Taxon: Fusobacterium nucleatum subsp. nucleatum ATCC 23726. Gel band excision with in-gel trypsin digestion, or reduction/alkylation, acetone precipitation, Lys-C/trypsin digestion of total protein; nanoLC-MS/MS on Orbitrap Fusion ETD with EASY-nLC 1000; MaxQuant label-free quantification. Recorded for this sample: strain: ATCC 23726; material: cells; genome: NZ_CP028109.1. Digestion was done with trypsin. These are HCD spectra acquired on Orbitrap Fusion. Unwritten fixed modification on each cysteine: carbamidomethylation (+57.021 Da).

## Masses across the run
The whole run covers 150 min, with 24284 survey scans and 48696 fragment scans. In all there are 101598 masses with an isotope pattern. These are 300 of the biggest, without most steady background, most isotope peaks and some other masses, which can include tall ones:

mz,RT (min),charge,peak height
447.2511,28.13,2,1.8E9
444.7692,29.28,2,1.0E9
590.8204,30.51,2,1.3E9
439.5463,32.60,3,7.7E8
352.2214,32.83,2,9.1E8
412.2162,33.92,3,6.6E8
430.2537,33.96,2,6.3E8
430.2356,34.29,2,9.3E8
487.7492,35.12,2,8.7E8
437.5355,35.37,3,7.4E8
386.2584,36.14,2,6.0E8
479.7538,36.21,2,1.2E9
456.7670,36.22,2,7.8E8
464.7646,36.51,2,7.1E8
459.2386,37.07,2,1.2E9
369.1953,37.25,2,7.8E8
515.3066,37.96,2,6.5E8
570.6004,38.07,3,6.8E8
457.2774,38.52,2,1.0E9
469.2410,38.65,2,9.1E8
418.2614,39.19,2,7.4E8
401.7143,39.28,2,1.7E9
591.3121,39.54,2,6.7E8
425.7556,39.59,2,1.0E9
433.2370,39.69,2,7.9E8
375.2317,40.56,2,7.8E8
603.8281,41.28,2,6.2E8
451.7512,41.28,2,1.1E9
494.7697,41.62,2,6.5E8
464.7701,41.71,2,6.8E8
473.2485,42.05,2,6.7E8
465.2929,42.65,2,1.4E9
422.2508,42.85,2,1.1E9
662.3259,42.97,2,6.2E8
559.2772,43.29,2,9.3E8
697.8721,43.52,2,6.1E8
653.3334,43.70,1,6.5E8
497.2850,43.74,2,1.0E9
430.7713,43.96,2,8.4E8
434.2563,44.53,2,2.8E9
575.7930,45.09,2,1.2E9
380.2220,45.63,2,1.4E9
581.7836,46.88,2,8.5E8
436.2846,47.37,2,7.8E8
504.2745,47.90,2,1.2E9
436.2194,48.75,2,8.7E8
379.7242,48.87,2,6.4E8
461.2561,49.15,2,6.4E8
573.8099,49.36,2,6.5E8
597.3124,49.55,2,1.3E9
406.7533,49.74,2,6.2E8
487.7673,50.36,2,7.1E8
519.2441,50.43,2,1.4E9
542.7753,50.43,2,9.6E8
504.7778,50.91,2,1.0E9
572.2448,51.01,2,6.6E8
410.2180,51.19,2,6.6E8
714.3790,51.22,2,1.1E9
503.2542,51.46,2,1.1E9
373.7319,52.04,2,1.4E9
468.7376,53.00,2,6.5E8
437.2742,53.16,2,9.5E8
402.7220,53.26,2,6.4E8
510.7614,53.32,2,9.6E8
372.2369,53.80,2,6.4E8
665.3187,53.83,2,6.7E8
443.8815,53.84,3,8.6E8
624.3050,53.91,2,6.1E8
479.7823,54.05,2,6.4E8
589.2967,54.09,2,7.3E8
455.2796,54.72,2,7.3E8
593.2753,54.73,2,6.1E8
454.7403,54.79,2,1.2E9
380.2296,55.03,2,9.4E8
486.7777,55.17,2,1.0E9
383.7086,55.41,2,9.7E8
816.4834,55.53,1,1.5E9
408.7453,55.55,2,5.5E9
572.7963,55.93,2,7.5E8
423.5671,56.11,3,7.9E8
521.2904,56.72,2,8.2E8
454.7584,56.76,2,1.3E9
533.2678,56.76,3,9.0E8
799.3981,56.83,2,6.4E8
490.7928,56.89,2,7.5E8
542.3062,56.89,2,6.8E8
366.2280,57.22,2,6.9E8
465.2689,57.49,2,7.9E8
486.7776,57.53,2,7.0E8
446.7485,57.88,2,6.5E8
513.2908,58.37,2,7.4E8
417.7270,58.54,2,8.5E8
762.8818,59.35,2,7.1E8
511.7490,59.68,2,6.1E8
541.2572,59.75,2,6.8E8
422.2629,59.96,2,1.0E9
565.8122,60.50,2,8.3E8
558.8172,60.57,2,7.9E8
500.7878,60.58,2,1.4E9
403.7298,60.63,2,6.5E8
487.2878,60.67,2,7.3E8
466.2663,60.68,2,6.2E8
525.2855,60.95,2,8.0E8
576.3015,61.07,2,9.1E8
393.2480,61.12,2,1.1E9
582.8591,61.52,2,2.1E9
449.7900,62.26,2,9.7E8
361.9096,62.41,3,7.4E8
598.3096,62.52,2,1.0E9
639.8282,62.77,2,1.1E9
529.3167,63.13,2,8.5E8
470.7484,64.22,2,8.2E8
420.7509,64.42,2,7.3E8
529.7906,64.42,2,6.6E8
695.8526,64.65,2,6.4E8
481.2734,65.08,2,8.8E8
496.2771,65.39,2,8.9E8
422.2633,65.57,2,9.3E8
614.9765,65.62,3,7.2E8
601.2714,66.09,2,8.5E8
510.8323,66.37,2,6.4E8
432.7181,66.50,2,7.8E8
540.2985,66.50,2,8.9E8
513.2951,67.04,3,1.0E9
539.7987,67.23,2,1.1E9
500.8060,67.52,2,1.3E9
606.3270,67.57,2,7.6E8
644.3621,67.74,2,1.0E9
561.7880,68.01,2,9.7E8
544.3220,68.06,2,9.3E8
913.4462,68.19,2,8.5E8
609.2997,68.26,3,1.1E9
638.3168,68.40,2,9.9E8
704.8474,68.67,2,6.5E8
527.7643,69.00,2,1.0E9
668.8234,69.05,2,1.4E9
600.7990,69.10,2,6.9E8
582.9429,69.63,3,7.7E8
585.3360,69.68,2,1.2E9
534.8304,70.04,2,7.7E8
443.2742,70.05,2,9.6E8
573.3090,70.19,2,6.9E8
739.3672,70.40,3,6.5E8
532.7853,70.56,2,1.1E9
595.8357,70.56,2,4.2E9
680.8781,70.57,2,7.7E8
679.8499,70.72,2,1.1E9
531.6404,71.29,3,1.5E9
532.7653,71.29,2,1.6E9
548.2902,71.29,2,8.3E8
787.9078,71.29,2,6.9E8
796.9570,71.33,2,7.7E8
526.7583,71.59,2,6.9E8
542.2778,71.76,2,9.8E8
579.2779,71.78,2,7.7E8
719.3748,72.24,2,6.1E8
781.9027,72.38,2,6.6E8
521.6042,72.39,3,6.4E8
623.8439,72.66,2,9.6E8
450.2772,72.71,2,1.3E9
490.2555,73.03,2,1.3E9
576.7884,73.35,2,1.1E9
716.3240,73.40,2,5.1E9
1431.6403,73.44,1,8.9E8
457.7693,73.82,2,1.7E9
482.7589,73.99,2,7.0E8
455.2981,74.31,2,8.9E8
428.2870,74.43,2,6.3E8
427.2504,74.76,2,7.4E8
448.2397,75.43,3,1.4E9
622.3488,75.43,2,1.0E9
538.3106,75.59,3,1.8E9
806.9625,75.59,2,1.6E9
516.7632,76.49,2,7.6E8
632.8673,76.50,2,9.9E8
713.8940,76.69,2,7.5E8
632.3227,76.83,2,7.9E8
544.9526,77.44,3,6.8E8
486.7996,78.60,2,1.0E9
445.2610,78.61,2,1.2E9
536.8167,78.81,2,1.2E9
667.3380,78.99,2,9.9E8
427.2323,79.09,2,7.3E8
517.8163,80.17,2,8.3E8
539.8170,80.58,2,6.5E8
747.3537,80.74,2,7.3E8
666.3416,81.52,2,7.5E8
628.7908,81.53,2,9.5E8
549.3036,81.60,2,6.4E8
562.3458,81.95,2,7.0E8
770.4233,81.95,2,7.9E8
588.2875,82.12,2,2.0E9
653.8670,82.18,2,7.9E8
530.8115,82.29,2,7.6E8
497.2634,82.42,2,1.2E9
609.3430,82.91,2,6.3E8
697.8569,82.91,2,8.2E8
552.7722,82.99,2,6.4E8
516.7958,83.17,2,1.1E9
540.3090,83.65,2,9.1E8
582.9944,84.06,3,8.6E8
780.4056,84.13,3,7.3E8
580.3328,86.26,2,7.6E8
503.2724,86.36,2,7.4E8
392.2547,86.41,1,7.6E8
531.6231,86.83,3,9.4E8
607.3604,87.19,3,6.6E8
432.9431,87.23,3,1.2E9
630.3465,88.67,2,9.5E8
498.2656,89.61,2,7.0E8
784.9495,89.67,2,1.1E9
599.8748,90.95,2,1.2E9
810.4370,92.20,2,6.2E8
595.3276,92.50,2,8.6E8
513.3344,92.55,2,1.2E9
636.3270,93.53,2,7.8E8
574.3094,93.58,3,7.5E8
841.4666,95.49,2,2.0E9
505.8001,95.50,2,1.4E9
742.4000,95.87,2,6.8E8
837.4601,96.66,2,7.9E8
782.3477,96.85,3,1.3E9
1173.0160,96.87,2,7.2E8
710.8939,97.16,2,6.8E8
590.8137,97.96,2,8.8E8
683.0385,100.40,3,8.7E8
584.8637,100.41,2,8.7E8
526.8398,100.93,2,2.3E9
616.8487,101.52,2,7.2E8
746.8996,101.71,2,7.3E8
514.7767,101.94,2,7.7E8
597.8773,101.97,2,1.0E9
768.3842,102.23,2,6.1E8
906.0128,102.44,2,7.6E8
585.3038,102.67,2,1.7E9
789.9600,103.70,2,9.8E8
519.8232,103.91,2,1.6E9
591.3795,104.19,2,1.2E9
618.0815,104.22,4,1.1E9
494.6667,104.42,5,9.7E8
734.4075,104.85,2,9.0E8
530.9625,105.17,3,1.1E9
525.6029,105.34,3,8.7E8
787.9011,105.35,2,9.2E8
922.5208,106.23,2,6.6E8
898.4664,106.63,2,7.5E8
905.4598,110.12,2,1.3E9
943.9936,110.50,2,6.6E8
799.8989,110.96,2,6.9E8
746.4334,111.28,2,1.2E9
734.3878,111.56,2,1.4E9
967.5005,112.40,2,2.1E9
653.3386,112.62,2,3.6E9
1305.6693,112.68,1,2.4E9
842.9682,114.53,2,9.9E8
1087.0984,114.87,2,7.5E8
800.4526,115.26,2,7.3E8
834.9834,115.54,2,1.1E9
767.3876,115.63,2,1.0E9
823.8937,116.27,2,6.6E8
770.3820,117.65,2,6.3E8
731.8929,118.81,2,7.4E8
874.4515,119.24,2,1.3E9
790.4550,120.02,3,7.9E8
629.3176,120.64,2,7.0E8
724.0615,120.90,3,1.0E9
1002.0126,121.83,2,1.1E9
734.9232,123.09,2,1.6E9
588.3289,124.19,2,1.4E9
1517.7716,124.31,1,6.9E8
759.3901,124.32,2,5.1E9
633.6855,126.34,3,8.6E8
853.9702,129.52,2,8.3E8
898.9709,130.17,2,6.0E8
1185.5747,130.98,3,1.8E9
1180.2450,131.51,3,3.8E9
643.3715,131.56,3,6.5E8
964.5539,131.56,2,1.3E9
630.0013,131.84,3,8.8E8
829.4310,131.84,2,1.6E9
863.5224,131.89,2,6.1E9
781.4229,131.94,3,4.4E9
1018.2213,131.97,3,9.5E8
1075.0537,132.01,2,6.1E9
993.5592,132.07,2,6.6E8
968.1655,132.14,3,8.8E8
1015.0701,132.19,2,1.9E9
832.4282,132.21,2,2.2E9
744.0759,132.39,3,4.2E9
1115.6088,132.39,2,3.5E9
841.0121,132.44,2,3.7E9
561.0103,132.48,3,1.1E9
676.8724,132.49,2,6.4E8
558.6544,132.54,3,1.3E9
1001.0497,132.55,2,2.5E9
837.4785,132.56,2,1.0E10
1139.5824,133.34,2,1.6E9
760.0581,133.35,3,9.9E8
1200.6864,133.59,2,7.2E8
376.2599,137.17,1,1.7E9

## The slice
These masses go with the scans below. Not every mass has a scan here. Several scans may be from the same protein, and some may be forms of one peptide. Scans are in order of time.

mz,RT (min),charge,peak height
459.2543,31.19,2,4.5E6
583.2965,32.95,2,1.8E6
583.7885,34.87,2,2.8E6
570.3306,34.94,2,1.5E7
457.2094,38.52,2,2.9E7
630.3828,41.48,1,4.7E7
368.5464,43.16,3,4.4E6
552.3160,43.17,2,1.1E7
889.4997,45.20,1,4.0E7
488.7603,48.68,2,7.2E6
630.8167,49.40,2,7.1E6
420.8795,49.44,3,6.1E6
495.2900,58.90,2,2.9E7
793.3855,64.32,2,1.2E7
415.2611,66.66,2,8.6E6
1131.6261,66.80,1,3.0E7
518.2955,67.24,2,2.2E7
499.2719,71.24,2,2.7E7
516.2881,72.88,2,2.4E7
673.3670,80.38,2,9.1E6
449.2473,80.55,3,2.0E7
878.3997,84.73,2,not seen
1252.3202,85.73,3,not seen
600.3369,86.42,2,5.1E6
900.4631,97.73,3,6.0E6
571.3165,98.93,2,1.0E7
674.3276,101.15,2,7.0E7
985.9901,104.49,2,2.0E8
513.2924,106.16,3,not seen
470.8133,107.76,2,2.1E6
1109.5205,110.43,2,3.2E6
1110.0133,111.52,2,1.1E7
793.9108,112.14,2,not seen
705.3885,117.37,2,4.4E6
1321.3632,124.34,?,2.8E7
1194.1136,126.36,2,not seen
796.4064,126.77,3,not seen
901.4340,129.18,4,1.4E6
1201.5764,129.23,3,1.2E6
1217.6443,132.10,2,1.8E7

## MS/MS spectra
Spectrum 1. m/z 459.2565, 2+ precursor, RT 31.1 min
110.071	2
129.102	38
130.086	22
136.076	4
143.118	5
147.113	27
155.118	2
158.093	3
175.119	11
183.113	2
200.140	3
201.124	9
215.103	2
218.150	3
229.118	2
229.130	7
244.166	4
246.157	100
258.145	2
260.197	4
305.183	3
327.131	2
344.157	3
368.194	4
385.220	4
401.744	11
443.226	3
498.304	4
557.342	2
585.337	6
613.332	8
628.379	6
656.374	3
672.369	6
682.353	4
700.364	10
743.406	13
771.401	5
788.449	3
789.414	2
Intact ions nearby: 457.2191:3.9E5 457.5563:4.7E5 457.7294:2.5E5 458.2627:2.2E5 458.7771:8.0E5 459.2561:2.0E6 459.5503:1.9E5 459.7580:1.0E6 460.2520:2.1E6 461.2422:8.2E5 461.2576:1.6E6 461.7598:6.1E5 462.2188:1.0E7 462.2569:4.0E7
Match: DIRVESAK
How sure: almost certain
Lower-ranked matches: none
What each peak is: 129.102 = y1-H2O, 130.086 = y1-NH3, 147.113 = y1, 200.140 = y2-H2O, 201.124 = a2, 218.150 = y2, 229.118 = b2, 258.145 = y5-H2O++, 305.183 = y3, 368.194 = b3-NH3, 385.220 = b3, 401.744 = y7++, 498.304 = int(IRVE), 585.337 = a5, 613.332 = b5, 672.369 = y6-NH3, 682.353 = b6-H2O, 700.364 = b6, 743.406 = a7, 771.401 = b7

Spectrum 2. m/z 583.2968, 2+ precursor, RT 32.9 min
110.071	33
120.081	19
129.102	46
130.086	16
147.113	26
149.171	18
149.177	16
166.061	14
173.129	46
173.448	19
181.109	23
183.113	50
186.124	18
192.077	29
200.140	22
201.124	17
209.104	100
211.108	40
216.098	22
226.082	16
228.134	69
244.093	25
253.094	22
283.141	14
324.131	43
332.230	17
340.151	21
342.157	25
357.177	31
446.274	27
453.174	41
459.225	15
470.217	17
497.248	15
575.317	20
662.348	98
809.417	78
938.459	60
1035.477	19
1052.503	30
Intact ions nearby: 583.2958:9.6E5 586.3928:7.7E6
Match: LNEFSENGKK
How sure: almost certain
Lower-ranked matches: none
What each peak is: 120.081 = Imm-F, 129.102 = y1-H2O, 130.086 = y1-NH3, 147.113 = y1, 186.124 = int(GK), 200.140 = a2, 211.108 = b2-NH3, 216.098 = int(NE-CO), 226.082 = int(NE-H2O), 228.134 = b2, 244.093 = int(NE), 332.230 = y3, 340.151 = b3-NH3, 357.177 = b3, 446.274 = y4, 575.317 = y5, 662.348 = y6, 809.417 = y7, 938.459 = y8, 1035.477 = y9-NH3, 1052.503 = y9

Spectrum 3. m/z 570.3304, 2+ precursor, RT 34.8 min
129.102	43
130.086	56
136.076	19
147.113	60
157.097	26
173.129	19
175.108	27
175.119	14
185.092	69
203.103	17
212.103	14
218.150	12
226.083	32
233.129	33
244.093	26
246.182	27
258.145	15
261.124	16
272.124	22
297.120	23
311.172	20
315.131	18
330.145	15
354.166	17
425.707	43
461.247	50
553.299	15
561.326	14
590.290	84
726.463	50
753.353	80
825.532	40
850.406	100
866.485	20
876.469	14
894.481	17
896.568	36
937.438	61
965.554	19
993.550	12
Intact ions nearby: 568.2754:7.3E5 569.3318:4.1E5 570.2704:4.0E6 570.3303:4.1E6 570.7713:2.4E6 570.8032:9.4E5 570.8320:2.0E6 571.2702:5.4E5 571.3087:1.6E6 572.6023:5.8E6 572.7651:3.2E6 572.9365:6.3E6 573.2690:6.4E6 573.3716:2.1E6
Match: ENAVNRPIVK
How sure: almost certain
Lower-ranked matches: none
What each peak is: 129.102 = y1-H2O, 130.086 = y1-NH3, 147.113 = y1, 226.083 = b2-H2O, 244.093 = b2, 246.182 = y2, 297.120 = b3-H2O, 315.131 = b3, 561.326 = p-H2O++, 726.463 = y6, 825.532 = y7, 866.485 = a8, 876.469 = b8-H2O, 894.481 = b8, 896.568 = y8, 965.554 = a9, 993.550 = b9
Likely also present: TTSPYEATNR, 2+, precursor 570.27. Ions: 175.119 = y1, 203.103 = b2, 461.247 = y4, 590.290 = y5, 753.353 = y6, 850.406 = y7, 937.438 = y8

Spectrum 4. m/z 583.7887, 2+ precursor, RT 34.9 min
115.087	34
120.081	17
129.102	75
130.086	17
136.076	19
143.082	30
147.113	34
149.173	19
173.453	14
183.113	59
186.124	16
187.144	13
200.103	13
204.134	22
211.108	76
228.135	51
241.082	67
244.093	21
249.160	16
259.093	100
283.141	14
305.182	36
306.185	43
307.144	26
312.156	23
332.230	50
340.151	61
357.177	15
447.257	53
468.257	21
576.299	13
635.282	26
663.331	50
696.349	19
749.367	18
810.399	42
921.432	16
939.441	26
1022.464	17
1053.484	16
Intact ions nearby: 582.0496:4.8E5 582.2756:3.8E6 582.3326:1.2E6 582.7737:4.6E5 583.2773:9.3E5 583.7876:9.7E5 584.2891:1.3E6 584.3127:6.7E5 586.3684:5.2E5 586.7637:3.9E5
Against scan 2, the neutral mass is about 0.98 Da heavier. Recurring here: that scan's b2, b3, y1 and y3. Shifted by that mass: that scan's y4 to 447.257, y5 to 576.299, y6 to 663.331, y7 to 810.399, y8 to 939.441.
Match: LNEFSEN[+0.9840]GKK
How sure: almost certain
Lower-ranked matches: none
What each peak is: 120.081 = Imm-F, 129.102 = y1-H2O, 130.086 = y1-NH3, 147.113 = y1, 186.124 = int(GK), 211.108 = b2-NH3, 228.135 = b2, 244.093 = int(NE), 332.230 = y3, 340.151 = b3-NH3, 357.177 = b3, 447.257 = y4, 576.299 = y5, 663.331 = y6, 810.399 = y7, 921.432 = y8-H2O, 939.441 = y8, 1053.484 = y9

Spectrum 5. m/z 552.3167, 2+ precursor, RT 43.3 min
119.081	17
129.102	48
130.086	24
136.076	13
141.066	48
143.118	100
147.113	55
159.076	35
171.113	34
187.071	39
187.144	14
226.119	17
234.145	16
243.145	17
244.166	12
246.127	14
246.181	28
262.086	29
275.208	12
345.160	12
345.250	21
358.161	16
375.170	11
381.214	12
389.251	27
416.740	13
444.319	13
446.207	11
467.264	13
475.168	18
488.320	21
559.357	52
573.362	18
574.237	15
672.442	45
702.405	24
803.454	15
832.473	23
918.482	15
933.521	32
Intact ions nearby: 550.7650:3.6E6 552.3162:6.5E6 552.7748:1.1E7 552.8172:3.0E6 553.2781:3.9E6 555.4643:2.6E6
Match: GITCIAVNKK
How sure: almost certain
Lower-ranked matches: none
What each peak is: 129.102 = y1-H2O, 130.086 = y1-NH3, 143.118 = a2, 147.113 = y1, 171.113 = b2, 243.145 = int(NK), 244.166 = a3, 262.086 = int(TC), 275.208 = y2, 345.160 = int(CIA), 375.170 = int(ITC), 389.251 = y3, 416.740 = y7++, 446.207 = int(TCIA), 467.264 = y8++, 488.320 = y4, 559.357 = y5, 672.442 = y6, 832.473 = y7, 933.521 = y8
Likely also present: ADDTEEVVVK, 2+, precursor 552.78. Ions: 187.071 = b2, 246.181 = y2, 345.250 = y3, 444.319 = y4, 573.362 = y5, 702.405 = y6, 803.454 = y7, 918.482 = y8

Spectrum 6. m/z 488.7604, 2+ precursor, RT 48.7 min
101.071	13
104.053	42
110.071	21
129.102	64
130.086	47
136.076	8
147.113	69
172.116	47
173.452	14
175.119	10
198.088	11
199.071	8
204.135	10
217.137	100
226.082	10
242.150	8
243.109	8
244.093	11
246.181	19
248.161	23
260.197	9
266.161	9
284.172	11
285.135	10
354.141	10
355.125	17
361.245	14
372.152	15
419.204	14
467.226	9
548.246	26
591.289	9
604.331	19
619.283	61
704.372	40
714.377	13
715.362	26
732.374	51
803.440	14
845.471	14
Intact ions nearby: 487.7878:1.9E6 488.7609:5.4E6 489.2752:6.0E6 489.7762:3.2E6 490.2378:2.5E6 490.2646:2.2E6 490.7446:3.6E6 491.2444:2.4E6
Match: MLQNELTK
How sure: highly likely
Lower-ranked matches: none
What each peak is: 101.071 = Imm-Q, 104.053 = Imm-M, 129.102 = y1-H2O, 130.086 = y1-NH3, 147.113 = y1, 217.137 = a2, 248.161 = y2, 354.141 = int(QNE-H2O), 361.245 = y3, 372.152 = int(QNE), 604.331 = y5, 714.377 = y6-H2O, 715.362 = y6-NH3, 845.471 = y7
Likely also present: RFDEAIVK, 2+, precursor 489.28. Ions: 246.181 = y2, 419.204 = b3, 548.246 = b4, 619.283 = b5, 732.374 = b6

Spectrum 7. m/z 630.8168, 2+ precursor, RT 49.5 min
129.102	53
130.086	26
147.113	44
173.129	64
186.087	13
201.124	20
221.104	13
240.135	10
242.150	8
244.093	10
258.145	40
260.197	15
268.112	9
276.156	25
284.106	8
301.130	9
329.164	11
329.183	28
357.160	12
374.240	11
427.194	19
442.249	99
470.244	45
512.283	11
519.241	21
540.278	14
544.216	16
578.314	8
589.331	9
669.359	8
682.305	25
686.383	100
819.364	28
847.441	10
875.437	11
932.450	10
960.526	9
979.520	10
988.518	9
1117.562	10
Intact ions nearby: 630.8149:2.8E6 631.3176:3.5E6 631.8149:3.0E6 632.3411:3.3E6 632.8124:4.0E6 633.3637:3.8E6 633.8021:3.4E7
Match: SIQIHYGADEK
How sure: almost certain
Lower-ranked matches: none
What each peak is: 129.102 = y1-H2O, 130.086 = y1-NH3, 147.113 = y1, 173.129 = a2, 201.124 = b2, 244.093 = int(GAD), 258.145 = y2-H2O, 276.156 = y2, 329.183 = b3, 519.241 = y5, 682.305 = y6, 819.364 = y7, 932.450 = y8

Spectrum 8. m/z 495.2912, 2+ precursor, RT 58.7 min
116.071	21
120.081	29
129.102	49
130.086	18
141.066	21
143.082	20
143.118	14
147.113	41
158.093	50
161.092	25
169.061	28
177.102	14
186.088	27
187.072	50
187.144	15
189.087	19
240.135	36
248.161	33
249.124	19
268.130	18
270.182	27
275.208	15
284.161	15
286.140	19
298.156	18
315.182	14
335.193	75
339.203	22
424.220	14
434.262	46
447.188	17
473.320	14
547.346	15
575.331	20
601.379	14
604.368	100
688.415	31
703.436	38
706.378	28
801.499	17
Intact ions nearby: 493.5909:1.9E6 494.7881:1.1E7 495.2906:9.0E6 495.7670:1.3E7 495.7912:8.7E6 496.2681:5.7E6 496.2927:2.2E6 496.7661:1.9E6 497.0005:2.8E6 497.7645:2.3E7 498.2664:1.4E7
Match: STILNWKK
How sure: highly likely
Lower-ranked matches: none
What each peak is: 129.102 = y1-H2O, 130.086 = y1-NH3, 147.113 = y1, 161.092 = a2, 189.087 = b2, 275.208 = y2, 284.161 = b3-H2O, 575.331 = y4, 688.415 = y5, 801.499 = y6
Likely also present: EGVVGIVSTK, 2+, precursor 494.79. Ions: 187.072 = b2, 248.161 = y2, 286.140 = b3, 335.193 = y3, 434.262 = y4, 547.346 = y5, 604.368 = y6, 703.436 = y7

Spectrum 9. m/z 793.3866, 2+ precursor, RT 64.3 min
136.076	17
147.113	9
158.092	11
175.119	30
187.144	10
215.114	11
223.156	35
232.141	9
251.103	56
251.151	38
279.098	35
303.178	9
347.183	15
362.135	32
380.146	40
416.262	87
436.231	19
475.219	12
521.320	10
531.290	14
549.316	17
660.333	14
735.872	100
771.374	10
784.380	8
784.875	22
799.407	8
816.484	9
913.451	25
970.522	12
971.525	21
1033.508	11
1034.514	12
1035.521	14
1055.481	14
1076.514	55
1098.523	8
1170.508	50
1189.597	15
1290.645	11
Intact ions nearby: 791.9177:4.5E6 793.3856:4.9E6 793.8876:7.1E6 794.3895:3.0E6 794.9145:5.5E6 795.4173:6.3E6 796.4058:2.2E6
Match: DYTIYNREDLAGR
How sure: almost certain
Lower-ranked matches: none
What each peak is: 136.076 = Imm-Y, 158.092 = y1-NH3, 175.119 = y1, 215.114 = y2-NH3, 232.141 = y2, 251.103 = a2, 279.098 = b2, 303.178 = y3, 362.135 = b3-H2O, 380.146 = b3, 416.262 = y4, 475.219 = b4-H2O, 531.290 = y5, 660.333 = y6, 735.872 = y12++, 784.380 = p-H2O++, 784.875 = p-NH3++, 799.407 = y7-NH3, 913.451 = y8-NH3, 1055.481 = b8, 1076.514 = y9-NH3, 1170.508 = b9, 1189.597 = y10-NH3, 1290.645 = y11-NH3

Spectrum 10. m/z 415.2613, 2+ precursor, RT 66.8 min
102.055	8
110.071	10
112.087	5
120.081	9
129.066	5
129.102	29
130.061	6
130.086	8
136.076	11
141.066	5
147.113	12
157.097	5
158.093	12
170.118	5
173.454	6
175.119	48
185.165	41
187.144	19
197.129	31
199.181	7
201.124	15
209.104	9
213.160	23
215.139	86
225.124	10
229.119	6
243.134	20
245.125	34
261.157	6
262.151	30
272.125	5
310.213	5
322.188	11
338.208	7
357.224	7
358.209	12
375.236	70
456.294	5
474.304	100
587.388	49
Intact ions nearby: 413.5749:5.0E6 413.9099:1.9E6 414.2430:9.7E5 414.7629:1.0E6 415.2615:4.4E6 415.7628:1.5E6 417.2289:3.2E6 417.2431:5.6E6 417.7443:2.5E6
Match: ELIVISR
How sure: almost certain
Lower-ranked matches: none
What each peak is: 102.055 = a1, 112.087 = Imm-R-NH3, 158.093 = y1-NH3, 175.119 = y1, 185.165 = int(IV-CO), 201.124 = int(IS), 213.160 = int(IV), 215.139 = a2, 225.124 = b2-H2O, 243.134 = b2, 245.125 = y2-NH3, 262.151 = y2, 338.208 = b3-H2O, 357.224 = y3-H2O, 358.209 = y3-NH3, 375.236 = y3, 456.294 = y4-H2O, 474.304 = y4, 587.388 = y5

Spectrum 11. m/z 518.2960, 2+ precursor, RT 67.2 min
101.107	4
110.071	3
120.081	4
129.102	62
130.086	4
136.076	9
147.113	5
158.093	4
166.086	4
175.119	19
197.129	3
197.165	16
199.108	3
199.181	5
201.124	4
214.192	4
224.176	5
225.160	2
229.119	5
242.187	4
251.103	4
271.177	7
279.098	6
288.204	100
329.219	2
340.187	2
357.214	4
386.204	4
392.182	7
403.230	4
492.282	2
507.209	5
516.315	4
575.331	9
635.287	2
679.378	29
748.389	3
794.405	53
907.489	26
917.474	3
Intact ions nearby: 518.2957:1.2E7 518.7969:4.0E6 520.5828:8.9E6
Match: KIDYIDLR
How sure: almost certain
Lower-ranked matches: none
What each peak is: 101.107 = a1, 136.076 = Imm-Y, 158.093 = y1-NH3, 175.119 = y1, 201.124 = int(ID-CO), 214.192 = a2, 224.176 = b2-H2O, 225.160 = b2-NH3, 229.119 = int(ID), 242.187 = b2, 251.103 = int(DY-CO), 271.177 = y2-NH3, 279.098 = int(DY), 288.204 = y2, 329.219 = a3, 357.214 = b3, 386.204 = y3-NH3, 392.182 = int(IDY), 403.230 = y3, 507.209 = int(DYID), 516.315 = y4, 679.378 = y5, 748.389 = b6, 794.405 = y6, 907.489 = y7

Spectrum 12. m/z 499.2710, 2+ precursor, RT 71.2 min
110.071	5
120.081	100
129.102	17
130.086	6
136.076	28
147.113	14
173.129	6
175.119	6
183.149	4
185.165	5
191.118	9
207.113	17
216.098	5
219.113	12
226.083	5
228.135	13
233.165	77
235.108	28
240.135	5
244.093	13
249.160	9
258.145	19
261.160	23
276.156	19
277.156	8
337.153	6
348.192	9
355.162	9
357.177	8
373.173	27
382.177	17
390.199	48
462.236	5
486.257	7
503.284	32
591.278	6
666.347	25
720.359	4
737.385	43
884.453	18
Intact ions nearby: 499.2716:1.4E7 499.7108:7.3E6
Match: IFAYLNEK
How sure: almost certain
Lower-ranked matches: none
What each peak is: 120.081 = Imm-F, 129.102 = y1-H2O, 130.086 = y1-NH3, 136.076 = Imm-Y, 147.113 = y1, 191.118 = int(FA-CO), 207.113 = int(AY-CO), 216.098 = int(NE-CO), 219.113 = int(FA), 226.083 = int(NE-H2O), 228.135 = int(LN), 233.165 = a2, 235.108 = int(AY), 244.093 = int(NE), 249.160 = int(YL-CO), 258.145 = y2-H2O, 261.160 = b2, 276.156 = y2, 277.156 = int(YL), 348.192 = int(AYL), 357.177 = int(LNE), 373.173 = y3-NH3, 382.177 = int(FAY), 390.199 = y3, 462.236 = int(AYLN), 486.257 = y4-NH3, 503.284 = y4, 666.347 = y5, 720.359 = y6-NH3, 737.385 = y6, 884.453 = y7

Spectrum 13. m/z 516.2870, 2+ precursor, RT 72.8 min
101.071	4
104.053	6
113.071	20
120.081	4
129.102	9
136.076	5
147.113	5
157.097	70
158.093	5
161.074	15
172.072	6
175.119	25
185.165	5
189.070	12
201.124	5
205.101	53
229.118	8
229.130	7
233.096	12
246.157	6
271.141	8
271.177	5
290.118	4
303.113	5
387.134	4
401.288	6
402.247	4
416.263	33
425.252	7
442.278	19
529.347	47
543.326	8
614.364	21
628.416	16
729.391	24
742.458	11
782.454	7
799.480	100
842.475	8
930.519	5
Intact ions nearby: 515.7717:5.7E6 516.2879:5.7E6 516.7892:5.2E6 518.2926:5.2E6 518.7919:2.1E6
Match: TMGNVLGIAR
How sure: almost certain
Lower-ranked matches: none
What each peak is: 104.053 = Imm-M, 158.093 = y1-NH3, 172.072 = int(GN), 175.119 = y1, 205.101 = a2, 229.130 = y2-NH3, 233.096 = b2, 246.157 = y2, 271.141 = int(GNV), 290.118 = b3, 303.113 = int(MGN), 387.134 = b4-NH3, 416.263 = y4, 529.347 = y5, 628.416 = y6, 742.458 = y7, 782.454 = y8-NH3, 799.480 = y8, 930.519 = y9
Likely also present: GMLDATPLGR, 2+, precursor 515.77. Ions: 189.070 = b2, 442.278 = y4, 543.326 = y5, 614.364 = y6, 729.391 = y7, 842.475 = y8

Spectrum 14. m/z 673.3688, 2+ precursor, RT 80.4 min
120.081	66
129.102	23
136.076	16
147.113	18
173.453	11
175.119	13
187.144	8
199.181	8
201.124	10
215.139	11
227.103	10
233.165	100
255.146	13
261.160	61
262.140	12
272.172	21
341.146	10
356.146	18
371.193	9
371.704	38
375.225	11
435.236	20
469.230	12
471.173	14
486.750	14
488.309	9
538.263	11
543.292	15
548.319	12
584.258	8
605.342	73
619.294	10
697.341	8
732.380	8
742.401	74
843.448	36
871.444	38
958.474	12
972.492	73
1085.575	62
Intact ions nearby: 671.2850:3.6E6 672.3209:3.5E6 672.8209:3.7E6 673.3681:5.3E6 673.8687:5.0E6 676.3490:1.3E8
Match: FLLTEHGIYPR
How sure: almost certain
Lower-ranked matches: none
What each peak is: 120.081 = Imm-F, 136.076 = Imm-Y, 175.119 = y1, 187.144 = int(LT-CO), 215.139 = int(LT), 233.165 = a2, 255.146 = y2-NH3, 261.160 = b2, 272.172 = y2, 371.704 = y6++, 435.236 = y3, 486.750 = y8++, 543.292 = y9++, 548.319 = y4, 605.342 = y5, 742.401 = y6, 871.444 = y7, 972.492 = y8, 1085.575 = y9

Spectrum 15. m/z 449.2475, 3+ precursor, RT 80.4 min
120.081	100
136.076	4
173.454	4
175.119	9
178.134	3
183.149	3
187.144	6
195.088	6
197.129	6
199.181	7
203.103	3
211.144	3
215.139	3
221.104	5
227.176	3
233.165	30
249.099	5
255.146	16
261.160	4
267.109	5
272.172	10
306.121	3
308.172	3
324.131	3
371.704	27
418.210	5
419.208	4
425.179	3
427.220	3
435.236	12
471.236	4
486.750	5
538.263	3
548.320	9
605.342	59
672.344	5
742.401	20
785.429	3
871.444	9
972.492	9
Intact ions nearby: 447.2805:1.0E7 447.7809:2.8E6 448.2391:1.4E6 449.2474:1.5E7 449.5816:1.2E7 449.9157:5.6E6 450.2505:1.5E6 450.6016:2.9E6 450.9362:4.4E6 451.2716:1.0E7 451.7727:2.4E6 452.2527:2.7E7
Same neutral mass as scan 14, at another charge and at about the same time. Shared peaks include that scan's y3, y4, y5, y6, y6++, y7, y8 and y8++.
Match: FLLTEHGIYPR
How sure: almost certain
Lower-ranked matches: none
What each peak is: 120.081 = Imm-F, 136.076 = Imm-Y, 175.119 = y1, 187.144 = int(LT-CO), 195.088 = int(HG), 197.129 = int(LT-H2O), 199.181 = int(LL-CO), 215.139 = int(LT), 227.176 = int(LL), 233.165 = a2, 249.099 = int(EH-H2O), 255.146 = y2-NH3, 261.160 = b2, 267.109 = int(EH), 272.172 = y2, 306.121 = int(EHG-H2O), 308.172 = int(HGI), 324.131 = int(EHG), 371.704 = y6++, 418.210 = y3-NH3, 425.179 = int(TEHG), 427.220 = y7-H2O++, 435.236 = y3, 471.236 = int(HGIY), 486.750 = y8++, 548.320 = y4, 605.342 = y5, 742.401 = y6, 871.444 = y7, 972.492 = y8

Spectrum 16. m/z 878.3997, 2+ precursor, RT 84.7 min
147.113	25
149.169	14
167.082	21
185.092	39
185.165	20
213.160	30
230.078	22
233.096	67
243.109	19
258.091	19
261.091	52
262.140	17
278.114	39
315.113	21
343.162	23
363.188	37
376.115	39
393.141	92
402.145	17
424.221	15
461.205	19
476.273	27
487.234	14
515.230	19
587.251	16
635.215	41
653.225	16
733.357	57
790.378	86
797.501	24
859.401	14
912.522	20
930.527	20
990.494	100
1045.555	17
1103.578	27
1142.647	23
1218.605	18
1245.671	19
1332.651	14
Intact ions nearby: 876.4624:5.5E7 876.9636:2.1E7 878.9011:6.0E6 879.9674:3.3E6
Match: EMYNDIISGPCLTDK
How sure: almost certain
Lower-ranked matches: none
What each peak is: 147.113 = y1, 230.078 = int(ND), 233.096 = a2, 258.091 = int(PC), 261.091 = b2, 262.140 = y2, 278.114 = int(YN), 315.113 = int(GPC), 343.162 = int(NDI), 363.188 = y3, 393.141 = int(YND), 402.145 = int(SGPC), 476.273 = y4, 487.234 = y9-NH3++, 587.251 = int(PCLTD), 635.215 = b5-H2O, 653.225 = b5, 733.357 = y6, 790.378 = y7, 859.401 = y8-H2O, 990.494 = y9, 1103.578 = y10, 1218.605 = y11, 1332.651 = y12

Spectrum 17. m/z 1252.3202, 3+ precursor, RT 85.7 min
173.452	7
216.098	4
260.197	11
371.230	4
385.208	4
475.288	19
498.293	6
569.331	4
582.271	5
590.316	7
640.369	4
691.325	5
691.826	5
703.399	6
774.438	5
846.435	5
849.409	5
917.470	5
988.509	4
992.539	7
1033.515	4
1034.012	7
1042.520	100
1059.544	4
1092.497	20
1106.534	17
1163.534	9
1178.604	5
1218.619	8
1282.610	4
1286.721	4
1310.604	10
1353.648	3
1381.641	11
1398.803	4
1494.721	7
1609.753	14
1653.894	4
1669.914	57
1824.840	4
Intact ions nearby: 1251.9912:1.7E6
Match: no confident match

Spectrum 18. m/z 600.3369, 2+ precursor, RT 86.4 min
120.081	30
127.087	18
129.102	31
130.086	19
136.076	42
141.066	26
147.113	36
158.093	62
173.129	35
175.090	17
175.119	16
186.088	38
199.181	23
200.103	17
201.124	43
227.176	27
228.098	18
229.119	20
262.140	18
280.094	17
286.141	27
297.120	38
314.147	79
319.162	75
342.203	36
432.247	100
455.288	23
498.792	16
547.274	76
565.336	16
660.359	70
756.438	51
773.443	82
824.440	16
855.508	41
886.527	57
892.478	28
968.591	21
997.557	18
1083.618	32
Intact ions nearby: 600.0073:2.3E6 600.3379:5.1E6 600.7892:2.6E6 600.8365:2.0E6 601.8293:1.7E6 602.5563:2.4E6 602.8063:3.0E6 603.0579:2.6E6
Match: NAQLLIDIGDK
How sure: almost certain
Lower-ranked matches: none
What each peak is: 129.102 = y1-H2O, 130.086 = y1-NH3, 147.113 = y1, 158.093 = a2, 186.088 = b2, 199.181 = int(LL-CO), 200.103 = int(AQ), 227.176 = int(LL), 229.119 = int(ID), 262.140 = y2, 286.141 = int(DIG), 297.120 = b3-NH3, 314.147 = b3, 319.162 = y3, 342.203 = int(LID), 432.247 = y4, 455.288 = int(LLID), 498.792 = y9-H2O++, 547.274 = y5, 660.359 = y6, 773.443 = y7, 886.527 = y8, 997.557 = y9-NH3
Likely also present: LSGSTVGIDIVGLRPGEK, 3+, precursor 600.01. Ions: 201.124 = b2, 756.438 = y7, 855.508 = y8, 968.591 = y9, 1083.618 = y10

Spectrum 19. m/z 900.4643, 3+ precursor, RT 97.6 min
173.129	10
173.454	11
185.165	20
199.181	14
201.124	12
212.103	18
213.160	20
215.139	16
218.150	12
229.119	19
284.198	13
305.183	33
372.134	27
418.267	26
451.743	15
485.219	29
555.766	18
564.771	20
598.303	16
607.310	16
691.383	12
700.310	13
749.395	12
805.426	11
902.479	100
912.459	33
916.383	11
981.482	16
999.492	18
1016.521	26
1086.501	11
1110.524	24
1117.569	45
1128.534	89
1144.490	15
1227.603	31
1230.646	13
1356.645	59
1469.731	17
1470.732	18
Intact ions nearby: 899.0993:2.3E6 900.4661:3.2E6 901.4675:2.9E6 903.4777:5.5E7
Match: IVAVHDNYSEVELITNPNCIISAK
How sure: almost certain
Lower-ranked matches: none
What each peak is: 185.165 = a2, 201.124 = y2-NH3, 212.103 = int(NP), 213.160 = b2, 215.139 = int(IT), 218.150 = y2, 229.119 = int(EV), 284.198 = b3, 305.183 = y3, 372.134 = int(PNC), 418.267 = y4, 451.743 = y8++, 485.219 = int(PNCI), 555.766 = b10-H2O++, 564.771 = b10++, 598.303 = int(PNCII), 691.383 = y6, 749.395 = b7, 805.426 = y7, 902.479 = y8, 912.459 = b8, 981.482 = b9-H2O, 999.492 = b9, 1016.521 = y9, 1110.524 = b10-H2O, 1117.569 = y10, 1128.534 = b10, 1227.603 = b11, 1230.646 = y11, 1356.645 = b12, 1469.731 = b13, 1470.732 = b13 iso1

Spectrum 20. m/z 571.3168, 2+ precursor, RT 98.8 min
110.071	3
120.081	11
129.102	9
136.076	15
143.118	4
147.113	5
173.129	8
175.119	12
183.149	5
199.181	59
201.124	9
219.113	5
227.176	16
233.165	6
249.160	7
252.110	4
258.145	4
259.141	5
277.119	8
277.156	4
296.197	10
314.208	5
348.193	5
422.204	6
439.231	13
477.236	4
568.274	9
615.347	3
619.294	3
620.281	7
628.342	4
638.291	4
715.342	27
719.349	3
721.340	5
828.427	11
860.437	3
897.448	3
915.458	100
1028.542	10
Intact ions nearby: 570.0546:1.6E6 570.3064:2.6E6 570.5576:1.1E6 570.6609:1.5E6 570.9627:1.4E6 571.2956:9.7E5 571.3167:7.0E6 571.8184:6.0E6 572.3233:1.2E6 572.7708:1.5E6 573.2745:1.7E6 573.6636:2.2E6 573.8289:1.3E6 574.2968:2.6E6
Match: IISLFEYTR
How sure: almost certain
Lower-ranked matches: none
What each peak is: 120.081 = Imm-F, 136.076 = Imm-Y, 173.129 = int(IS-CO), 175.119 = y1, 199.181 = a2, 201.124 = int(IS), 227.176 = b2, 259.141 = y2-NH3, 277.119 = int(FE), 296.197 = b3-H2O, 314.208 = b3, 348.193 = int(SLF), 422.204 = y3-NH3, 439.231 = y3, 477.236 = int(SLFE), 568.274 = y4, 715.342 = y5, 828.427 = y6, 897.448 = y7-H2O, 915.458 = y7, 1028.542 = y8

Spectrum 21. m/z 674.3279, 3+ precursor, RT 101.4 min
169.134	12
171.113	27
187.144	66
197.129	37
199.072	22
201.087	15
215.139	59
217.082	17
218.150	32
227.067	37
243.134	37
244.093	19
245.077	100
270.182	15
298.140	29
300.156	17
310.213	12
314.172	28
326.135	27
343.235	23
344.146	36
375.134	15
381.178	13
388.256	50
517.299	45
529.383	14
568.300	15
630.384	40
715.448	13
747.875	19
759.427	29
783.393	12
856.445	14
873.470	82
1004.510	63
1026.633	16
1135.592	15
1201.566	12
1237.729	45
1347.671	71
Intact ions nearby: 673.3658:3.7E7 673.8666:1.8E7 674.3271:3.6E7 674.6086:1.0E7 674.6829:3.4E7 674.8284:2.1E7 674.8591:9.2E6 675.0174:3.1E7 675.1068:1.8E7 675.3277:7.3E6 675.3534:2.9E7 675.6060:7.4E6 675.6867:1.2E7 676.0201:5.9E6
Match: none found

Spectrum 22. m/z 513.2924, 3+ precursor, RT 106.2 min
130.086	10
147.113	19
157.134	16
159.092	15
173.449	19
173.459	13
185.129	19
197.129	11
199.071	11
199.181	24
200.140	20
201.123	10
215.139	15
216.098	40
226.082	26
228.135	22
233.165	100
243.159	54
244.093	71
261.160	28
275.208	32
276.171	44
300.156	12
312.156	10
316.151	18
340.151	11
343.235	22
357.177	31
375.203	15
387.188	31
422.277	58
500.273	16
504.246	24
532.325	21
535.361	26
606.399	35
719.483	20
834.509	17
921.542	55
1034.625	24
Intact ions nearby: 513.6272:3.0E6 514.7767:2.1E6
Match: FLNEISDLAIFKK
How sure: almost certain
Lower-ranked matches: none
What each peak is: 130.086 = y1-NH3, 147.113 = y1, 157.134 = int(LA-CO), 185.129 = int(LA), 200.140 = int(LN-CO), 201.123 = int(IS), 216.098 = int(NE-CO), 226.082 = int(NE-H2O), 228.135 = int(LN), 233.165 = a2, 244.093 = int(NE), 261.160 = b2, 275.208 = y2, 276.171 = int(FK), 300.156 = int(DLA), 316.151 = int(ISD), 357.177 = int(LNE), 375.203 = b3, 387.188 = int(SDLA), 422.277 = y3, 504.246 = b4, 535.361 = y4, 606.399 = y5, 719.483 = y6, 834.509 = y7, 921.542 = y8, 1034.625 = y9

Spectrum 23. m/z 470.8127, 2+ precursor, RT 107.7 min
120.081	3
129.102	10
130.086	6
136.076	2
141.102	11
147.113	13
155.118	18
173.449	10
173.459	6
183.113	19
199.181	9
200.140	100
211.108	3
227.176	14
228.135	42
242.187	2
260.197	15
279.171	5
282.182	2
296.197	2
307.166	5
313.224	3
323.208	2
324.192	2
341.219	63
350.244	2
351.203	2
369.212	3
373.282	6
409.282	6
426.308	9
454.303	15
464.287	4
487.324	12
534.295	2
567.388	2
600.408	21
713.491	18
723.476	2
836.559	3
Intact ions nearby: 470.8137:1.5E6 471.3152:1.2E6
Match: NIILNLLK
How sure: almost certain
Lower-ranked matches: none
What each peak is: 129.102 = y1-H2O, 130.086 = y1-NH3, 147.113 = y1, 199.181 = int(II-CO), 200.140 = a2, 211.108 = b2-NH3, 227.176 = int(II), 228.135 = b2, 242.187 = y2-H2O, 260.197 = y2, 313.224 = a3, 323.208 = b3-H2O, 324.192 = b3-NH3, 341.219 = b3, 373.282 = y3, 426.308 = a4, 454.303 = b4, 487.324 = y4, 600.408 = y5, 713.491 = y6

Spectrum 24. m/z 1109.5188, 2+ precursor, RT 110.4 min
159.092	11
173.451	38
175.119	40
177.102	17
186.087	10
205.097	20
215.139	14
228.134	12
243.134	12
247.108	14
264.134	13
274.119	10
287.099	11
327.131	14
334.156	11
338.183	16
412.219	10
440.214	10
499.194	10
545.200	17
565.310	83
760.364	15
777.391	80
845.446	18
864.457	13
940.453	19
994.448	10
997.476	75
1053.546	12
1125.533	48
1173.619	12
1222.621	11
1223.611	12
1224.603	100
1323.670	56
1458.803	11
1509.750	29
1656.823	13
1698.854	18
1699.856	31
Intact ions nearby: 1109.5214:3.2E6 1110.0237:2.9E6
Match: GFANGDFWVVQGYPDNIYR
How sure: almost certain
Lower-ranked matches: none
What each peak is: 159.092 = Imm-W, 175.119 = y1, 177.102 = a2, 186.087 = int(AN), 205.097 = b2, 228.134 = int(VQ), 287.099 = int(NGD), 327.131 = int(PDN), 334.156 = int(FW), 338.183 = y2, 440.214 = int(PDNI), 545.200 = b6-NH3, 565.310 = y4, 760.364 = y6-NH3, 777.391 = y6, 940.453 = y7, 994.448 = b9, 997.476 = y8, 1125.533 = y9, 1224.603 = y10, 1323.670 = y11, 1509.750 = y12, 1656.823 = y13

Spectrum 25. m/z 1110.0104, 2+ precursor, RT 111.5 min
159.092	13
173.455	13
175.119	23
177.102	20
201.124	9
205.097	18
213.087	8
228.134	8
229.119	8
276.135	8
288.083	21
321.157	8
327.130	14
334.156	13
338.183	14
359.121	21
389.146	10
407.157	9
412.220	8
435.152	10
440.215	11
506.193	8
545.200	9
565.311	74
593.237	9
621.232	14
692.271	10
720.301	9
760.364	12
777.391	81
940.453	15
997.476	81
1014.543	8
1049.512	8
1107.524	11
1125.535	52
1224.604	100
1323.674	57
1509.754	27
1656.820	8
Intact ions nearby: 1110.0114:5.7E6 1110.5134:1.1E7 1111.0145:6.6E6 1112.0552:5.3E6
Compared with scan 24, this peptide measures about 0.98 Da heavier. Recurring here: that scan's y6, y7, y8, y9, y10, y11, y12 and y13.
Match: GFAN[+0.9840]GDFWVVQGYPDNIYR
How sure: highly likely
Lower-ranked matches: none
What each peak is: 159.092 = Imm-W, 175.119 = y1, 177.102 = a2, 205.097 = b2, 213.087 = int(PD), 228.134 = int(VQ), 276.135 = b3, 288.083 = int(N[+0.9840]GD), 321.157 = y2-NH3, 327.130 = int(PDN), 334.156 = int(FW), 338.183 = y2, 359.121 = int(AN[+0.9840]GD), 435.152 = int(N[+0.9840]GDF), 440.215 = int(PDNI), 545.200 = b6-H2O, 565.311 = y4, 692.271 = b7-H2O, 760.364 = y6-NH3, 777.391 = y6, 940.453 = y7, 997.476 = y8, 1107.524 = y9-H2O, 1125.535 = y9, 1224.604 = y10, 1323.674 = y11, 1509.754 = y12, 1656.820 = y13

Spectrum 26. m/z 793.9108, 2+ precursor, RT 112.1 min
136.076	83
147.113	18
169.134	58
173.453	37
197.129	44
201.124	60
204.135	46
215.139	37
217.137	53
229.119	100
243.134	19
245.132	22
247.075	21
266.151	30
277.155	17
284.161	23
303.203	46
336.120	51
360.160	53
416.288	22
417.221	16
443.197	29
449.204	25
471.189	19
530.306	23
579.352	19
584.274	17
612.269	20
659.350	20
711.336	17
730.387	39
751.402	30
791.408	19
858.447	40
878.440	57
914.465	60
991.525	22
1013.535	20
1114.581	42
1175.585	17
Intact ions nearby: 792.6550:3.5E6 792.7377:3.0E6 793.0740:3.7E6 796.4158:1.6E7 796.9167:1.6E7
Match: IDMITVYGDYLVGK
How sure: almost certain
Lower-ranked matches: none
What each peak is: 136.076 = Imm-Y, 147.113 = y1, 197.129 = int(IT-H2O), 201.124 = a2, 204.135 = y2, 215.139 = int(IT), 229.119 = b2, 247.075 = int(DM), 277.155 = int(YL), 303.203 = y3, 336.120 = int(YGD), 360.160 = b3, 416.288 = y4, 449.204 = int(GDYL), 579.352 = y5, 751.402 = y7, 914.465 = y8, 1013.535 = y9, 1114.581 = y10
Likely also present: LMETTTIDVPVSMVQAEIQNR, 3+, precursor 792.40. Ions: 245.132 = b2, 417.221 = y3, 530.306 = y4, 659.350 = y5, 730.387 = y6, 858.447 = y7, 1175.585 = y10

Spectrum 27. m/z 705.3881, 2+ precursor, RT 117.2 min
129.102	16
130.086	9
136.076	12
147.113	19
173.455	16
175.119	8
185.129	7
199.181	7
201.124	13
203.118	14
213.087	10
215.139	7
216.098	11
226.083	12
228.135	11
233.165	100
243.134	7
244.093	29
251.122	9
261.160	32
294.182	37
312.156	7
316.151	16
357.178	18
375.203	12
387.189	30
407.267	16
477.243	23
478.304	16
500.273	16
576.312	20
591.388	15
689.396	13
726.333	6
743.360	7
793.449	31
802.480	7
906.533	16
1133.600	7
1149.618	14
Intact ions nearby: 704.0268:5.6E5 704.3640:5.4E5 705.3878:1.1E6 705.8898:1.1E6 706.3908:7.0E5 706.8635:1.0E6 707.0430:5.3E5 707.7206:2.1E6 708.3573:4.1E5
Compared with scan 22, this peptide measures about 128.09 Da lighter. Shared peaks include that scan's b2, b3 and y1. Moved by the same mass: scan 22's y3 to 294.182 (y2 here), y4 to 407.267 (y3 here), y5 to 478.304 (y4 here), y6 to 591.388 (y5 here), y8 to 793.449 (y7 here).
Match: FLNEISDLAIFK
How sure: almost certain
Lower-ranked matches: none
What each peak is: 129.102 = y1-H2O, 130.086 = y1-NH3, 147.113 = y1, 185.129 = int(LA), 201.124 = int(IS), 215.139 = int(EI-CO), 216.098 = int(NE-CO), 226.083 = int(NE-H2O), 228.135 = int(LN), 233.165 = a2, 243.134 = int(EI), 244.093 = int(NE), 261.160 = b2, 294.182 = y2, 316.151 = int(ISD), 357.178 = int(LNE), 375.203 = b3, 387.189 = int(SDLA), 407.267 = y3, 478.304 = y4, 591.388 = y5, 793.449 = y7, 906.533 = y8, 1149.618 = y10

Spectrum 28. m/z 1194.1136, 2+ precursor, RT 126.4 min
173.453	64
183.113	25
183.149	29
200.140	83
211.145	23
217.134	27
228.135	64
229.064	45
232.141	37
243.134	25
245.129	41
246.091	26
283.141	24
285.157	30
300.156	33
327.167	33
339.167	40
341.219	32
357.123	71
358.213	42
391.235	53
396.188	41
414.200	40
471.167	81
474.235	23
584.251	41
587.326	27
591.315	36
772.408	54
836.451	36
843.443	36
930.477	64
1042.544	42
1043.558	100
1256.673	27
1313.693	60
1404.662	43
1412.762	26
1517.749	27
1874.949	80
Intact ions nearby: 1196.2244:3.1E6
Match: EVQGVPFIIANSEEEIQEISR
How sure: about even
Lower-ranked matches: none
What each peak is: 245.129 = y2-NH3, 285.157 = int(VQG), 339.167 = b3-H2O, 358.213 = y3-NH3, 396.188 = b4-H2O, 414.200 = b4, 1404.662 = y12, 1517.749 = y13, 1874.949 = y16

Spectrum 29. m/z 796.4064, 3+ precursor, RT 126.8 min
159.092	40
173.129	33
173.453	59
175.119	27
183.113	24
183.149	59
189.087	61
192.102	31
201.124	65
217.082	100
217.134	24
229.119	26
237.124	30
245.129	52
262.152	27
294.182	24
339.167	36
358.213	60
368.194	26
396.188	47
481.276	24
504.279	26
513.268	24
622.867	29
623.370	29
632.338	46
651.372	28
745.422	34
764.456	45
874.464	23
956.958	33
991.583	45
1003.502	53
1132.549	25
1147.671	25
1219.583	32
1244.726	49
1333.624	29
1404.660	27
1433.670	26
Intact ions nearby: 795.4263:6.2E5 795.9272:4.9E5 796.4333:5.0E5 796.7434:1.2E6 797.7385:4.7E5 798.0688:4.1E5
Match: EVQGVPFIIANSEEEIQEISR
How sure: almost certain
Lower-ranked matches: none
What each peak is: 175.119 = y1, 201.124 = a2, 217.134 = int(PF-CO), 229.119 = b2, 245.129 = int(PF), 262.152 = y2, 339.167 = b3-H2O, 358.213 = y3-NH3, 396.188 = b4-H2O, 504.279 = y4, 513.268 = b5, 632.338 = y5, 745.422 = y6, 874.464 = y7, 1003.502 = y8, 1132.549 = y9, 1219.583 = y10, 1333.624 = y11, 1404.660 = y12
Likely also present: SEEPGVNIILDYLK, 2+, precursor 795.43. Ions: 217.082 = b2, 651.372 = y5, 764.456 = y6, 991.583 = y8, 1147.671 = y10, 1244.726 = y11

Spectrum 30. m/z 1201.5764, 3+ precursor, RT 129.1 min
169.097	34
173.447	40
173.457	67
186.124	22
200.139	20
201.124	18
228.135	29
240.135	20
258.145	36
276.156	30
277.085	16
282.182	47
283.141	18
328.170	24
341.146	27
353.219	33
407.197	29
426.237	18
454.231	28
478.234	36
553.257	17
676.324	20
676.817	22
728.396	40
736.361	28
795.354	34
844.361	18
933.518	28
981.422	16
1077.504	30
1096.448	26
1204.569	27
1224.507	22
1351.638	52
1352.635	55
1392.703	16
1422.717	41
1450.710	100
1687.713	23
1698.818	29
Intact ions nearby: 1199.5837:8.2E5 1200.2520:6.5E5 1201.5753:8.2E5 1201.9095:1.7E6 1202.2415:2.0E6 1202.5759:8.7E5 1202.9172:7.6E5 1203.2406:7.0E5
Match: MTLLDDMREVFVPALALN[+0.9840]GYKQDADSTEAMEK
How sure: highly likely
Lower-ranked matches: none
What each peak is: 169.097 = int(PA), 258.145 = y2-H2O, 276.156 = y2, 282.182 = int(PAL), 328.170 = b3-H2O, 353.219 = int(PALA), 407.197 = y3, 478.234 = y4, 553.257 = b9++, 676.324 = b11++, 795.354 = y7, 844.361 = y15++, 981.422 = y9, 1096.448 = y10, 1204.569 = b10, 1224.507 = y11, 1351.638 = b11, 1352.635 = b11 iso1, 1422.717 = a12, 1450.710 = b12, 1687.713 = y15

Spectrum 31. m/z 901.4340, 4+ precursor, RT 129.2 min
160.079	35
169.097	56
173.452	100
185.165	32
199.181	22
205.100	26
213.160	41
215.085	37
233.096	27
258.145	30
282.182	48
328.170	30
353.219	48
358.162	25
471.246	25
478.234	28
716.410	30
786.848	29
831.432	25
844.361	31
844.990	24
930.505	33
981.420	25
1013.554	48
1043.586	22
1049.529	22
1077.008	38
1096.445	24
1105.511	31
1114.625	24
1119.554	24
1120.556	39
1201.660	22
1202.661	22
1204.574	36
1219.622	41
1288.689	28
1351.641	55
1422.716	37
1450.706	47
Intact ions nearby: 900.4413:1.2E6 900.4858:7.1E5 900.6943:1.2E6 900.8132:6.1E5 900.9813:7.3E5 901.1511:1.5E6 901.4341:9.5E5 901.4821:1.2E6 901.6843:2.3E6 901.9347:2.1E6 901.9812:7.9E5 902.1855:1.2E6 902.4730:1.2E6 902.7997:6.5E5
The same neutral mass as scan 30, at another charge and at about the same time. The peaks in common include scan 30's b10, b11, b12, y4, y9, y10 and y15++.
Match: MTLLDDMREVFVPALALN[+0.9840]GYKQDADSTEAMEK
How sure: highly likely
Lower-ranked matches: none
What each peak is: 205.100 = a2, 215.085 = b2-H2O, 233.096 = b2, 258.145 = y2-H2O, 282.182 = int(PAL), 328.170 = b3-H2O, 353.219 = int(PALA), 478.234 = y4, 786.848 = y14++, 844.361 = y15++, 981.420 = y9, 1077.008 = y20++, 1096.445 = y10, 1105.511 = b9, 1204.574 = b10, 1351.641 = b11, 1422.716 = a12, 1450.706 = b12

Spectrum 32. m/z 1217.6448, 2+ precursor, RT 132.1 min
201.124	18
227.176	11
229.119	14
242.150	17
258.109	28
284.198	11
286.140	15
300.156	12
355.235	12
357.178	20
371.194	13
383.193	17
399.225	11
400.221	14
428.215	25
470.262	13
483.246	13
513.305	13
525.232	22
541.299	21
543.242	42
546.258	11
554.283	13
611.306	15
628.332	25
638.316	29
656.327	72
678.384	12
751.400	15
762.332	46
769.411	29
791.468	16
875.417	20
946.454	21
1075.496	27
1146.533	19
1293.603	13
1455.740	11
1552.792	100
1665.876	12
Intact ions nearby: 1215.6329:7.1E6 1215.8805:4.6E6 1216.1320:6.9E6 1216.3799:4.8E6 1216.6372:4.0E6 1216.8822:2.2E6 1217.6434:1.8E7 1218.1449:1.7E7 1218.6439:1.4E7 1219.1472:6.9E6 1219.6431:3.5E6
Match: DIGEAGLIIPPTSYTDLAEAFLK
How sure: highly likely
Lower-ranked matches: none
What each peak is: 201.124 = a2, 227.176 = int(LI), 229.119 = b2, 242.150 = int(AGL), 258.109 = int(GEA), 284.198 = int(GLI), 286.140 = b3, 300.156 = int(IGE), 355.235 = int(AGLI), 371.194 = int(IGEA), 383.193 = int(PPTS), 525.232 = b6-H2O, 543.242 = b6, 546.258 = int(PPTSY), 628.332 = a7, 638.316 = b7-H2O, 656.327 = b7, 678.384 = y6, 751.400 = b8-H2O, 769.411 = b8, 791.468 = y7, 1455.740 = y13, 1552.792 = y14, 1665.876 = y15

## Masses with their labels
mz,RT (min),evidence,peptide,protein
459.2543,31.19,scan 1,DIRVESAK,"POTRA domain protein, FtsQ-type (D5RBA8)"
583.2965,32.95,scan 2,LNEFSENGKK,"Glycosyltransferase, group 1 family protein (D5RBW7)"
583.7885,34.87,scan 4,LNEFSEN[+0.9840]GKK,"Glycosyltransferase, group 1 family protein (D5RBW7)"
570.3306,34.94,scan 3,ENAVNRPIVK,mreC
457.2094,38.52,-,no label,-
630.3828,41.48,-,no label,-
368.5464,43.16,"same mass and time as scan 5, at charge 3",GITCIAVNKK,potD
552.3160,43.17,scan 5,GITCIAVNKK,potD
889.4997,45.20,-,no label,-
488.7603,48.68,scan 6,MLQNELTK,"POTRA domain protein, FtsQ-type (D5RBA8)"
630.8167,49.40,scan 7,SIQIHYGADEK,"Glycosyltransferase, group 1 family protein (D5RBW7)"
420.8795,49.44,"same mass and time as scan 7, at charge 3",SIQIHYGADEK,"Glycosyltransferase, group 1 family protein (D5RBW7)"
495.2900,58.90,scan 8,STILNWKK,potD
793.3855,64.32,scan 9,DYTIYNREDLAGR,potD
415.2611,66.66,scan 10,ELIVISR,mreC
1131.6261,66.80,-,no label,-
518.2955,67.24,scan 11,KIDYIDLR,"POTRA domain protein, FtsQ-type (D5RBA8)"
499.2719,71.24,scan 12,IFAYLNEK,"POTRA domain protein, FtsQ-type (D5RBA8)"
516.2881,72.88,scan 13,TMGNVLGIAR,mreC
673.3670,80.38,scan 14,FLLTEHGIYPR,"Glycosyltransferase, group 1 family protein (D5RBW7)"
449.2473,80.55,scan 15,FLLTEHGIYPR,"Glycosyltransferase, group 1 family protein (D5RBW7)"
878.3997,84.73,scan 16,EMYNDIISGPCLTDK,Uncharacterized protein (D5RE57)
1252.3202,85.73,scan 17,no label,-
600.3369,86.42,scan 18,NAQLLIDIGDK,potD
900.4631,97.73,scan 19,IVAVHDNYSEVELITNPNCIISAK,mreC
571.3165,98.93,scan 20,IISLFEYTR,"Glycosyltransferase, group 1 family protein (D5RBW7)"
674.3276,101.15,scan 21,no label,-
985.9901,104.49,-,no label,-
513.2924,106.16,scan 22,FLNEISDLAIFKK,"POTRA domain protein, FtsQ-type (D5RBA8)"
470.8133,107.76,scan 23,NIILNLLK,"Glycosyltransferase, group 1 family protein (D5RBW7)"
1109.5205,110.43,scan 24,GFANGDFWVVQGYPDNIYR,potD
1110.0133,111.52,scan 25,GFAN[+0.9840]GDFWVVQGYPDNIYR,potD
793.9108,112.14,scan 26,IDMITVYGDYLVGK,mreC
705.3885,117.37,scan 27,FLNEISDLAIFK,"POTRA domain protein, FtsQ-type (D5RBA8)"
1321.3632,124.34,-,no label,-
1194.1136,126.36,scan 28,EVQGVPFIIANSEEEIQEISR (uncertain),"POTRA domain protein, FtsQ-type (D5RBA8), if the peptide is right"
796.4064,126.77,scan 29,EVQGVPFIIANSEEEIQEISR,"POTRA domain protein, FtsQ-type (D5RBA8)"
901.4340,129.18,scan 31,MTLLDDMREVFVPALALN[+0.9840]GYKQDADSTEAMEK,potD
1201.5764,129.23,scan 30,MTLLDDMREVFVPALALN[+0.9840]GYKQDADSTEAMEK,potD
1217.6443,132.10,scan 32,DIGEAGLIIPPTSYTDLAEAFLK,"Glycosyltransferase, group 1 family protein (D5RBW7)"

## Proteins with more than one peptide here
- Scans 1, 6, 11, 12, 22, 27 and 29: 7 peptides of POTRA domain protein, FtsQ-type (HMPREF0397_0493, D5RBA8). These scans cover residues 45-52, 77-84, 121-162 and 220-227 of its 240 residues. Scan 28 may belong here too.
- Scans 2, 4, 7, 14, 15, 20, 23 and 32: 6 peptides of Glycosyltransferase, group 1 family protein (HMPREF0397_0702, D5RBW7). These scans cover residues 156-163, 198-208, 246-265, 410-432 and 440-449 of its 473 residues.
- Scans 3, 10, 13, 19 and 26: 5 peptides of Cell shape-determining protein MreC (mreC, D5RAW3). These scans cover residues 142-189 and 260-276 of its 287 residues.
- Scans 5, 8, 9, 18, 24, 25, 30 and 31: 6 peptides of ABC transporter, solute-binding protein (potD, D5RAM6). These scans cover residues 130-139, 147-191, 194-201, 214-232 and 317-327 of its 342 residues.